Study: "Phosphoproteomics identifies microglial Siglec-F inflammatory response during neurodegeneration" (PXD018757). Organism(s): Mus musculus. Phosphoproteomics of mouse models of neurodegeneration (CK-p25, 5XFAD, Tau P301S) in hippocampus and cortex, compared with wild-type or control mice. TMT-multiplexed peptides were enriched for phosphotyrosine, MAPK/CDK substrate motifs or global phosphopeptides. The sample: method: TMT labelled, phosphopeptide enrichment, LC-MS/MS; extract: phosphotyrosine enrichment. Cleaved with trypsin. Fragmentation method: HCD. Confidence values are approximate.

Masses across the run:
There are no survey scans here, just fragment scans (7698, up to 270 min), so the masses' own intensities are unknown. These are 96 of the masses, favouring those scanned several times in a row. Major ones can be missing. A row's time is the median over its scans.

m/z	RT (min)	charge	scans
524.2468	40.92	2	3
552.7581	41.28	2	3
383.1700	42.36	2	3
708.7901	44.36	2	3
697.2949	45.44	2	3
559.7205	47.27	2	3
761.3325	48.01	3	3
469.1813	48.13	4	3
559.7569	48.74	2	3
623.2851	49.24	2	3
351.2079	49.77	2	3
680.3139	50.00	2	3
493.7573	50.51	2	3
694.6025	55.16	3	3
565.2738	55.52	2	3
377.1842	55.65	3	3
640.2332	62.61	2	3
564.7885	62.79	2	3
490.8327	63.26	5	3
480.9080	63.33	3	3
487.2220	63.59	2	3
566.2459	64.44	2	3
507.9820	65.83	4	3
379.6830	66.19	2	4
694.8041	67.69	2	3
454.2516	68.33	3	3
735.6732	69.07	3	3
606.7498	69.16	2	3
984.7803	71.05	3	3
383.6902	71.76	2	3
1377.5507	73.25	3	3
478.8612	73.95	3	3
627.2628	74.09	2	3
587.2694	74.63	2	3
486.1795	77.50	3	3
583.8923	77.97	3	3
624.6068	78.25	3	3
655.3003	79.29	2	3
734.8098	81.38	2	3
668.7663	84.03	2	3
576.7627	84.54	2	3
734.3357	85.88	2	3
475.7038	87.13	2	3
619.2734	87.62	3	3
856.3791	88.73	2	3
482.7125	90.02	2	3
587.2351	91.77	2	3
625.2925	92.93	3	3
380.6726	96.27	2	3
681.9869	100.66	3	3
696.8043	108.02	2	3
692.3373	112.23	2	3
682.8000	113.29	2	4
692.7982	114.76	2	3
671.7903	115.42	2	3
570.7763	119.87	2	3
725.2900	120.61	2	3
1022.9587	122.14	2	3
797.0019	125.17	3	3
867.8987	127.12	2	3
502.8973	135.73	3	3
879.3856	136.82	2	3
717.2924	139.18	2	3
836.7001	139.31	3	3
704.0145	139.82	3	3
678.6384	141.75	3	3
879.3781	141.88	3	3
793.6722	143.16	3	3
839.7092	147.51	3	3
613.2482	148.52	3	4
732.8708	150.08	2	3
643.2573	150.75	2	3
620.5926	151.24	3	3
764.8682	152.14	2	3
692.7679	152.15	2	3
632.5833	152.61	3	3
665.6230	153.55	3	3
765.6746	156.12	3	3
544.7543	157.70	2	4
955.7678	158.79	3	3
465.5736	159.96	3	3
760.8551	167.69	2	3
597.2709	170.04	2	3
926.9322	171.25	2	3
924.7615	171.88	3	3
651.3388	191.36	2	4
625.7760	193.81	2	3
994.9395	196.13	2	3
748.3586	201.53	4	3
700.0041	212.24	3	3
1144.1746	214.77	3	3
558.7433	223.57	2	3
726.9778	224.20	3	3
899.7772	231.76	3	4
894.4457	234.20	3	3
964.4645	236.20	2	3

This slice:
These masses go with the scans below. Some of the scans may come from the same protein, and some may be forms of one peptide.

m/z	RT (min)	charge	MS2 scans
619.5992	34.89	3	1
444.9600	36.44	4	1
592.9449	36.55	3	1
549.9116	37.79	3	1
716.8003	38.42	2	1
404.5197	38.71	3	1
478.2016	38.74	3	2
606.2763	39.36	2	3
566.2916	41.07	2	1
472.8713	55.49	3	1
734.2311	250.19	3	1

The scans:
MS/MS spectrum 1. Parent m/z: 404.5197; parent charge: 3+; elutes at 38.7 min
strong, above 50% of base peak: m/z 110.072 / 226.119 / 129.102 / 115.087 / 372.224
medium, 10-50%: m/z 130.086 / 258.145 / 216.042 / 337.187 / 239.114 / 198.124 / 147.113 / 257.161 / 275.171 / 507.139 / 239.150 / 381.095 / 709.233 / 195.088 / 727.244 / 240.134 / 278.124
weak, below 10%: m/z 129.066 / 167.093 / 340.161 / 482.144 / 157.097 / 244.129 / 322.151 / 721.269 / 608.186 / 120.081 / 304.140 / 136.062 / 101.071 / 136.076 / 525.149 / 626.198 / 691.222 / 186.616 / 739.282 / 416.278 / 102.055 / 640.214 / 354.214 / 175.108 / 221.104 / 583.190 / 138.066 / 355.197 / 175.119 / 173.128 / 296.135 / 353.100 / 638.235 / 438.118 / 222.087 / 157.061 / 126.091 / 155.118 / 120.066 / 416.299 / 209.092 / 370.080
Interpreted peaks:
101.071 → imm. Q
110.072 → imm. H
129.102 → y1-H2O
130.086 → y1-NH3
136.076 → imm. Y
147.113 → y1
175.108 → a2
186.616 → y3^2
216.042 → imm. Y(ph)
257.161 → y2-H2O
258.145 → y2-NH3
275.171 → y2
322.151 → b3-H2O
340.161 → b3
354.214 → y3-H2O
355.197 → y3-NH3
372.224 → y3
438.118 → internal-HY[+79.9663]G
482.144 → internal-THY[+79.9663]
525.149 → internal-HY[+79.9663]GS
583.190 → b4
640.214 → b5
709.233 → b6-H2O
727.244 → b6
Plausible peptides: {"TTHY[+79.9663]GSLPQK": 0.95, "THTY[+79.9663]GSLPQK": 0.05}
The order of two neighbouring residues is in doubt.

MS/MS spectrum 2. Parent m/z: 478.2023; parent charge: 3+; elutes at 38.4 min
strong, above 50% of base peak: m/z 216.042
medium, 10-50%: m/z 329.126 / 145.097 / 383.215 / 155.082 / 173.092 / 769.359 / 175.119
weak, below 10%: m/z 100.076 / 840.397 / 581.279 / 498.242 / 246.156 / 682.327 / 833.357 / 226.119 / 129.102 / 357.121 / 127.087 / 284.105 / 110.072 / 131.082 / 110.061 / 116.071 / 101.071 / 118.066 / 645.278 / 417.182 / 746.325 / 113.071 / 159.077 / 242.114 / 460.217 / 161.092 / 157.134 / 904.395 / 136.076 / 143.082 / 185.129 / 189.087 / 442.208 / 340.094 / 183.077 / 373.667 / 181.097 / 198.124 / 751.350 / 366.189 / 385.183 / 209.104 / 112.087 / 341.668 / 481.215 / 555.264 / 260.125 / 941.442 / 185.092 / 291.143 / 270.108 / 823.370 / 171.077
Interpreted peaks:
110.072 → imm. H
112.087 → imm. R-NH3
131.082 → internal-AS-CO
136.076 → imm. Y
145.097 → internal-AT-CO
155.082 → internal-AT-H2O
157.134 → internal-LA-CO
159.077 → internal-AS
161.092 → internal-ST-CO
171.077 → internal-ST-H2O
173.092 → internal-AT
175.119 → y1
185.129 → internal-LA
189.087 → internal-ST
209.104 → internal-HA
216.042 → a1
242.114 → internal-TAS-H2O
246.156 → y2
260.125 → internal-TAS
329.126 → a2
341.668 → y6-CH4SO^2
357.121 → b2
366.189 → y3-NH3
373.667 → y6^2
383.215 → y3
385.183 → y7-CH4SO^2
417.182 → y7^2
481.215 → y4-NH3
498.242 → y4
581.279 → y5-CH4SO
645.278 → y5
682.327 → y6-CH4SO
746.325 → y6
769.359 → y7-CH4SO
833.357 → y7
840.397 → y8-CH4SO
904.395 → y8
941.442 → y9-CH4SO
Plausible peptides: {"Y[+79.9663]LATASTM[+15.9949]DHAR": 0.98}

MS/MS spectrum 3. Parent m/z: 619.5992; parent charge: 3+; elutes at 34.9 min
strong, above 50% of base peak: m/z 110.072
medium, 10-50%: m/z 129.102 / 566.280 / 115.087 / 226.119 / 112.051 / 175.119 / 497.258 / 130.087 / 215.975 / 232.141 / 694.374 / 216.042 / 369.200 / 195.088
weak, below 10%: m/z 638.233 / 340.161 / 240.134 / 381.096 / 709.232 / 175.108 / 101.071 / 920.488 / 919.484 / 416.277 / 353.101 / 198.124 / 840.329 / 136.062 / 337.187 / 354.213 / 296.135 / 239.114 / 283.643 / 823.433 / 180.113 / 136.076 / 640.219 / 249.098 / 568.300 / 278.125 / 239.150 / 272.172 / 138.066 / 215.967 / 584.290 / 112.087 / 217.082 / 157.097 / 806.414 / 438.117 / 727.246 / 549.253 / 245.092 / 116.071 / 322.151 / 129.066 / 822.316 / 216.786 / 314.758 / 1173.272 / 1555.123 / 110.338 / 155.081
Against scan 1, this peptide measures about 645.24 Da heavier. The peaks in common include that scan's b3, b5 and b6.
Interpreted peaks:
101.071 → imm. Q
110.072 → imm. H
112.087 → imm. R-NH3
136.076 → imm. Y
175.108 → a2
175.119 → y1
195.088 → internal-HG
198.124 → internal-PQ-CO
216.042 → imm. Y(ph)
226.119 → internal-PQ
232.141 → y2
239.114 → internal-TH
283.643 → y5-H3PO4^2
322.151 → b3-H2O
340.161 → b3
353.101 → internal-HY[+79.9663]-CO
354.213 → internal-PQK
369.200 → y3
381.096 → internal-HY[+79.9663]
438.117 → internal-HY[+79.9663]G
497.258 → y4
566.280 → y5-H3PO4
640.219 → b5
694.374 → y6-H3PO4
709.232 → b6-H2O
727.246 → b6
822.316 → b7-H2O
840.329 → b7
919.484 → y8-H3PO4
920.488 → y8-H3PO4 13C
Plausible peptides: {"TTHY[+79.9663]GSLPQKS[+79.9663]QHGR": 0.99}

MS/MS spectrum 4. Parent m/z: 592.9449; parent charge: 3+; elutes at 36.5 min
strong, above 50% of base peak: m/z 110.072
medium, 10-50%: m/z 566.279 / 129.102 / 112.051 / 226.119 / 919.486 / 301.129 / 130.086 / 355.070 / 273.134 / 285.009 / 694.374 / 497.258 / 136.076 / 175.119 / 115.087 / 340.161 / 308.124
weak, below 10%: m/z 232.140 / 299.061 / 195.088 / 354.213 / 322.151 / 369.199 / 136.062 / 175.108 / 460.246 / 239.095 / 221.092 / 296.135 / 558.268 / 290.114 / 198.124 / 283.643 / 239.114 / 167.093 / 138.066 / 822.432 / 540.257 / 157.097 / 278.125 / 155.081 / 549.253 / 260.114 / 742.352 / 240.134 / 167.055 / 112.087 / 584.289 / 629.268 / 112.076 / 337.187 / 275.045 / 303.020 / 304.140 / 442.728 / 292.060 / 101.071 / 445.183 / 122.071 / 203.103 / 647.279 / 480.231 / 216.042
Compared with scan 3, this peptide measures about 79.96 Da lighter. Recurring here: scan 3's b3, y1, y2, y3 and y4. Shifted by that mass: scan 3's b6 to 647.279.
Interpreted peaks:
101.071 → imm. Q
110.072 → imm. H
112.087 → imm. R-NH3
136.076 → imm. Y
167.093 → internal-HG-CO
175.108 → a2
175.119 → y1
195.088 → internal-HG
198.124 → internal-PQ-CO
203.103 → b2
221.092 → internal-YG
226.119 → internal-PQ
232.140 → y2
239.114 → internal-TH
273.134 → internal-HY-CO
283.643 → y5-H3PO4^2
290.114 → internal-YGS-H2O
301.129 → internal-HY
308.124 → internal-YGS
322.151 → b3-H2O
340.161 → b3
354.213 → internal-PQK
369.199 → y3
445.183 → internal-HYGS
460.246 → y8-H3PO4^2
480.231 → y4-NH3
497.258 → y4
566.279 → y5-H3PO4
629.268 → b6-H2O
647.279 → b6
694.374 → y6-H3PO4
742.352 → b7-H2O
822.432 → y7-H3PO4
919.486 → y8-H3PO4
Plausible peptides: {"TTHYGSLPQKS[+79.9663]QHGR": 0.99}

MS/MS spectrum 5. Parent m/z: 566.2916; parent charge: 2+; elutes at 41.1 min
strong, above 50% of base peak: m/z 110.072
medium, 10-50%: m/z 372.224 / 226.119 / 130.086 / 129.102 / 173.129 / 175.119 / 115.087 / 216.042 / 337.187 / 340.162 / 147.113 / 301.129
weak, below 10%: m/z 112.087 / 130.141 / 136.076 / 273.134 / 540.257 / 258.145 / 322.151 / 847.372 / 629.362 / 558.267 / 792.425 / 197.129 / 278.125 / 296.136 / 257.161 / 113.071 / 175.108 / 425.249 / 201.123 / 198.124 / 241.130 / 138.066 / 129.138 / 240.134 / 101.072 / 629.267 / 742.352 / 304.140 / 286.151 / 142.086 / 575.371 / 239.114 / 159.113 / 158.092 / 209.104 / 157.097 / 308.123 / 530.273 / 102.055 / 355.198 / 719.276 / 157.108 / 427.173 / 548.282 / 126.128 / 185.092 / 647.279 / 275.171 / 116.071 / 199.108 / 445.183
Compared with scan 1, this peptide measures about 79.97 Da lighter. Shared peaks include scan 1's b3, y1, y2 and y3. Shifted by that mass: scan 1's b6 to 647.279.
Interpreted peaks:
101.072 → imm. Q
110.072 → imm. H
129.102 → y1-H2O
130.086 → y1-NH3
136.076 → imm. Y
147.113 → y1
173.129 → internal-SL-CO
175.108 → a2
185.092 → b2-H2O
198.124 → internal-PQ-CO
201.123 → internal-SL
226.119 → internal-PQ
239.114 → internal-TH
257.161 → y2-H2O
258.145 → y2-NH3
273.134 → internal-HY-CO
275.171 → y2
301.129 → internal-HY
308.123 → internal-YGS
322.151 → b3-H2O
340.162 → b3
355.198 → y3-NH3
372.224 → y3
445.183 → internal-HYGS
629.267 → b6-H2O
629.362 → y6
647.279 → b6
742.352 → b7-H2O
792.425 → y7
Plausible peptides: {"TTHYGSLPQK": 0.99}

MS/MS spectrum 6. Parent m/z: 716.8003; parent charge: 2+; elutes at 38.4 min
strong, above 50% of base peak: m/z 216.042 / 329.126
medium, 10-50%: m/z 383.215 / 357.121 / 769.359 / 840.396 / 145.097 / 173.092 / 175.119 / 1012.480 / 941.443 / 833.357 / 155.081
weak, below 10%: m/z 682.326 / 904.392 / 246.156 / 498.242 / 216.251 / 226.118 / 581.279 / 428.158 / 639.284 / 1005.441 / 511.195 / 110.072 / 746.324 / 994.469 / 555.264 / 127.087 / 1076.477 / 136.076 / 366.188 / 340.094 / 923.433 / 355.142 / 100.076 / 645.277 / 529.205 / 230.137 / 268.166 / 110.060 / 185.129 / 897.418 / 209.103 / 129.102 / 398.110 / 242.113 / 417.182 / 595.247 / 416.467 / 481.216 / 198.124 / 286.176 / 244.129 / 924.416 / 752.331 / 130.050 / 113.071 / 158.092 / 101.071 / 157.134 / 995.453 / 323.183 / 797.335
Same neutral mass as scan 2, in a different charge state and at about the same time. Shared peaks include that scan's y2, y3, y4, y5, y6, y7, y7^2 and y8.
Interpreted peaks:
110.072 → imm. H
136.076 → imm. Y
145.097 → internal-AT-CO
155.081 → internal-AT-H2O
157.134 → internal-LA-CO
158.092 → y1-NH3
173.092 → internal-AT
175.119 → y1
185.129 → internal-LA
209.103 → internal-HA
216.042 → a1
226.118 → internal-ATA-H2O
244.129 → internal-ATA
246.156 → y2
268.166 → internal-LAT-H2O
286.176 → internal-LAT
329.126 → a2
357.121 → b2
366.188 → y3-NH3
383.215 → y3
417.182 → y7^2
428.158 → b3
481.216 → y4-NH3
498.242 → y4
511.195 → b4-H2O
529.205 → b4
581.279 → y5-CH4SO
645.277 → y5
682.326 → y6-CH4SO
746.324 → y6
769.359 → y7-CH4SO
833.357 → y7
840.396 → y8-CH4SO
904.392 → y8
941.443 → y9-CH4SO
1005.441 → y9
1012.480 → y10-CH4SO
1076.477 → y10
Plausible peptides: {"Y[+79.9663]LATASTM[+15.9949]DHAR": 0.98}

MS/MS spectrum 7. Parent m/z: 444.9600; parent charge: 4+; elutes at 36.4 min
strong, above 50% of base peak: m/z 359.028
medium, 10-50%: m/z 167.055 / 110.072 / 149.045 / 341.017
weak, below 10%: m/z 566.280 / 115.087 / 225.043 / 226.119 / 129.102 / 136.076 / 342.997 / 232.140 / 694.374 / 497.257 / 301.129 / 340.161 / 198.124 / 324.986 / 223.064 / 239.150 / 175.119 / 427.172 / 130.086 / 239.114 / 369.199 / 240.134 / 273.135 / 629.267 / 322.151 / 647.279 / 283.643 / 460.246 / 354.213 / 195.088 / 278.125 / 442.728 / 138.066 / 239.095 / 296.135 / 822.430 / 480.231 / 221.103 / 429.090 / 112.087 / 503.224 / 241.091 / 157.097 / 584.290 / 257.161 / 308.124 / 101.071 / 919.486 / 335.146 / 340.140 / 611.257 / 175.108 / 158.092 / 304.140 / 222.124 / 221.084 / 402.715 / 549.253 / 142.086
Same neutral mass as scan 4, at another charge and at about the same time. Recurring here: scan 4's b3, b6, y1, y2, y3 and y4.
Interpreted peaks:
101.071 → imm. Q
110.072 → imm. H
112.087 → imm. R-NH3
136.076 → imm. Y
158.092 → y1-NH3
175.108 → a2
175.119 → y1
232.140 → y2
283.643 → y5-H3PO4^2
308.124 → internal-YGS
322.151 → b3-H2O
340.161 → b3
354.213 → internal-PQK
369.199 → y3
460.246 → y8-H3PO4^2
480.231 → y4-NH3
497.257 → y4
503.224 → b4
566.280 → y5-H3PO4
629.267 → b6-H2O
647.279 → b6
694.374 → y6-H3PO4
822.430 → y7-H3PO4
919.486 → y8-H3PO4
Plausible peptides: {"TTHYGSLPQKS[+79.9663]QHGR": 0.99}

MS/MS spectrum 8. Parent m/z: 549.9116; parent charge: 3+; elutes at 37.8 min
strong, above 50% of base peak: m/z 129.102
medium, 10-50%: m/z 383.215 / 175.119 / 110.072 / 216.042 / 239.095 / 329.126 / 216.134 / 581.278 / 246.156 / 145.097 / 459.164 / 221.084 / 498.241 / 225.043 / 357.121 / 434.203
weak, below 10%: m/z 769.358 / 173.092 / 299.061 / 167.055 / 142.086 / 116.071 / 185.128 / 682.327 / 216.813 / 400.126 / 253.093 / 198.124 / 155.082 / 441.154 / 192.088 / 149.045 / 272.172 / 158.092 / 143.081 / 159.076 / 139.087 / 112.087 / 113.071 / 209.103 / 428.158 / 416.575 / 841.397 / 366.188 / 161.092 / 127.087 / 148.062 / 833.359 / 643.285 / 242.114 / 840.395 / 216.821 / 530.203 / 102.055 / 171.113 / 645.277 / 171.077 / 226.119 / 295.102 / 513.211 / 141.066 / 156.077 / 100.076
Compared with scan 6, this peptide measures about 215.13 Da heavier. The peaks in common include that scan's y1, y2, y3, y4, y5 and y7. Moved by the same mass: scan 6's b3 to 643.285 (b5 here).
Interpreted peaks:
110.072 → imm. H
112.087 → imm. R-NH3
158.092 → y1-NH3
175.119 → y1
198.124 → b2-H2O
216.042 → imm. Y(ph)
216.134 → b2
246.156 → y2
366.188 → y3-NH3
383.215 → y3
400.126 → internal-M[+15.9949]DH
428.158 → internal-Y[+79.9663]LA
441.154 → b3-H2O
459.164 → b3
498.241 → y4
581.278 → y5-CH4SO
643.285 → b5
645.277 → y5
682.327 → y6-CH4SO
769.358 → y7-CH4SO
833.359 → y7
840.395 → y8-CH4SO
Plausible peptides: {"SKY[+79.9663]LATASTM[+15.9949]DHAR": 0.98}

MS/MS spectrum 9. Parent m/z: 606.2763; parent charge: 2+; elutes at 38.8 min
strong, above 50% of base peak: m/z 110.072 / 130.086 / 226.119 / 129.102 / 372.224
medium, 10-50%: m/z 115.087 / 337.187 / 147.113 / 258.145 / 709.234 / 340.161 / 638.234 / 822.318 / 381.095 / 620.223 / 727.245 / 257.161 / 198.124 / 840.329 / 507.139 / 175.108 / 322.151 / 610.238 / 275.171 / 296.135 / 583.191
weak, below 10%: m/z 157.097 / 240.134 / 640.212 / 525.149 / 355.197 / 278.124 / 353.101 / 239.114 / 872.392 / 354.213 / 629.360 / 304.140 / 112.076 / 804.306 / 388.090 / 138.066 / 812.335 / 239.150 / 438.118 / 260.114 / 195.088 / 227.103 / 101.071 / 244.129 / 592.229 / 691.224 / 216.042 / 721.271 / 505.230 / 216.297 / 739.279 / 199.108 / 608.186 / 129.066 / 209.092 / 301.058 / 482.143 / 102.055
The same neutral mass as scan 1, in a different charge state and at about the same time. The peaks in common include scan 1's b3, b4, b5, b6, y1, y2 and y3.
Interpreted peaks:
101.071 → imm. Q
110.072 → imm. H
129.102 → y1-H2O
130.086 → y1-NH3
147.113 → y1
175.108 → a2
198.124 → internal-PQ-CO
216.042 → imm. Y(ph)
226.119 → internal-PQ
239.114 → internal-TH
257.161 → y2-H2O
258.145 → y2-NH3
275.171 → y2
301.058 → internal-Y[+79.9663]G
322.151 → b3-H2O
340.161 → b3
353.101 → internal-HY[+79.9663]-CO
354.213 → y3-H2O
355.197 → y3-NH3
372.224 → y3
381.095 → internal-HY[+79.9663]
388.090 → internal-Y[+79.9663]GS
438.118 → internal-HY[+79.9663]G
482.143 → internal-THY[+79.9663]
505.230 → y8^2
525.149 → internal-HY[+79.9663]GS
583.191 → b4
629.360 → y6
640.212 → b5
709.234 → b6-H2O
727.245 → b6
812.335 → a7
822.318 → b7-H2O
840.329 → b7
872.392 → y7
Plausible peptides: {"TTHY[+79.9663]GSLPQK": 0.99}

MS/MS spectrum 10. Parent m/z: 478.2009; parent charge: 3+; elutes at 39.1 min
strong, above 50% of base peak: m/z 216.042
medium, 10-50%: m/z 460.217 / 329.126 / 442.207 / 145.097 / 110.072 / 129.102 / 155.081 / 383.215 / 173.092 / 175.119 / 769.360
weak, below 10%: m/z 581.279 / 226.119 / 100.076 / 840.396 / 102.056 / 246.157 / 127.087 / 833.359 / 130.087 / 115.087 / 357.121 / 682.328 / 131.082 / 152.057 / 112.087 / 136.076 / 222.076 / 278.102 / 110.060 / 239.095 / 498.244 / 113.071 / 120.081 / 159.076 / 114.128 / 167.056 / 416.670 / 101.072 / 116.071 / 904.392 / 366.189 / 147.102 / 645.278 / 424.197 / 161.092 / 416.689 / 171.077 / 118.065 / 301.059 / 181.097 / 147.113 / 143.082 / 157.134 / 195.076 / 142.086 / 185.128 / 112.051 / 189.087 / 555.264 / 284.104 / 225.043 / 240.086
The same precursor as scan 2. Shared peaks include that scan's b2, y1, y2, y3, y4, y5, y7 and y8.
Interpreted peaks:
110.072 → imm. H
112.087 → imm. R-NH3
136.076 → imm. Y
175.119 → y1
216.042 → a1
246.157 → y2
329.126 → a2
357.121 → b2
366.189 → y3-NH3
383.215 → y3
498.244 → y4
581.279 → y5-CH4SO
645.278 → y5
682.328 → y6-CH4SO
769.360 → y7-CH4SO
833.359 → y7
840.396 → y8-CH4SO
904.392 → y8
Plausible peptides: {"Y[+79.9663]LATASTM[+15.9949]DHAR": 0.95}

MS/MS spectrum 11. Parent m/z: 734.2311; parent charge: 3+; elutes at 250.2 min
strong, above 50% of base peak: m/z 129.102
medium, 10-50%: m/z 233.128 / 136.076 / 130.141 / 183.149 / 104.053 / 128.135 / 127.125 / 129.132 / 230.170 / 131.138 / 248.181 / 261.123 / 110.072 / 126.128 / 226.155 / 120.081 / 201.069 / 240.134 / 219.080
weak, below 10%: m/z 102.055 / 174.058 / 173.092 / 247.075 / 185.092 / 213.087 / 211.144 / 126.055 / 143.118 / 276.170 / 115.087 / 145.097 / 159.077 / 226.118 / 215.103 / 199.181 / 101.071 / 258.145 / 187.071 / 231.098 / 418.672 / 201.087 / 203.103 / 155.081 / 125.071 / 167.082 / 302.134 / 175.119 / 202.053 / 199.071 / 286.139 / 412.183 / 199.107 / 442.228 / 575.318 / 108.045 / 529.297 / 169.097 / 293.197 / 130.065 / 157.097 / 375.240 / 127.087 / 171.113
Interpreted peaks: no ion series assigned
Plausible peptides: none found

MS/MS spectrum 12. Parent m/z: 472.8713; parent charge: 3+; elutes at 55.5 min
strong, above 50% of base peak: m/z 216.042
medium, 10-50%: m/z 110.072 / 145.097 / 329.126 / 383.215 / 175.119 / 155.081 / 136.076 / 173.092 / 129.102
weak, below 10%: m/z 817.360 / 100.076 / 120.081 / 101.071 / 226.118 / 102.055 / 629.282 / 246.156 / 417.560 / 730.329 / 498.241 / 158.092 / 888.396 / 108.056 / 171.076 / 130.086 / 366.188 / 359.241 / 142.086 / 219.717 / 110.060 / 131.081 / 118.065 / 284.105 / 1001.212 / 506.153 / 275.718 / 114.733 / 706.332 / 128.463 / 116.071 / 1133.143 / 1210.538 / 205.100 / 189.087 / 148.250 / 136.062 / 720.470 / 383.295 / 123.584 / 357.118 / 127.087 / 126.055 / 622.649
Compared with scan 10, this peptide measures about 15.99 Da lighter. Recurring here: scan 10's b2, y1, y2, y3 and y4. Shifted by that mass: scan 10's y5 to 629.282, y7 to 817.360, y8 to 888.396.
Interpreted peaks:
110.072 → imm. H
123.584 → y2^2
136.076 → imm. Y
145.097 → internal-AT-CO
155.081 → internal-AT-H2O
158.092 → y1-NH3
171.076 → internal-ST-H2O
173.092 → internal-AT
175.119 → y1
189.087 → internal-ST
216.042 → a1
246.156 → y2
329.126 → a2
357.118 → b2
366.188 → y3-NH3
383.215 → y3
498.241 → y4
629.282 → y5
730.329 → y6
817.360 → y7
888.396 → y8
Plausible peptides: {"Y[+79.9663]LATASTMDHAR": 0.85, "YLAT[+79.9663]ASTMDHAR": 0.10}
Positional isomers that this scan does not fully resolve.

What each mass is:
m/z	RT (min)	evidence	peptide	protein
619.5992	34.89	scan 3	TTHY[+79.9663]GSLPQKS[+79.9663]QHGR	Mbp
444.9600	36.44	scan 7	TTHYGSLPQKS[+79.9663]QHGR	Mbp
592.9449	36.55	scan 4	TTHYGSLPQKS[+79.9663]QHGR	Mbp
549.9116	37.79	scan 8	SKY[+79.9663]LATASTM[+15.9949]DHAR	Mbp
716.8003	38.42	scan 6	Y[+79.9663]LATASTM[+15.9949]DHAR	Mbp
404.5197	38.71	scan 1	TTHY[+79.9663]GSLPQK	Mbp
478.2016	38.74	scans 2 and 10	Y[+79.9663]LATASTM[+15.9949]DHAR	Mbp
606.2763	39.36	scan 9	TTHY[+79.9663]GSLPQK	Mbp
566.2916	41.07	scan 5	TTHYGSLPQK	Mbp
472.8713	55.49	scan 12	Y[+79.9663]LATASTMDHAR (site uncertain)	Mbp
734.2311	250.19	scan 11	not assigned	-

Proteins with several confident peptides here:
- Scans 1, 2, 3, 4, 5, 6, 7, 8, 9, 10 and 12: 4 peptides of Myelin basic protein (Mbp, P04370). These scans cover residues 144-157 and 196-210 of its 250 residues.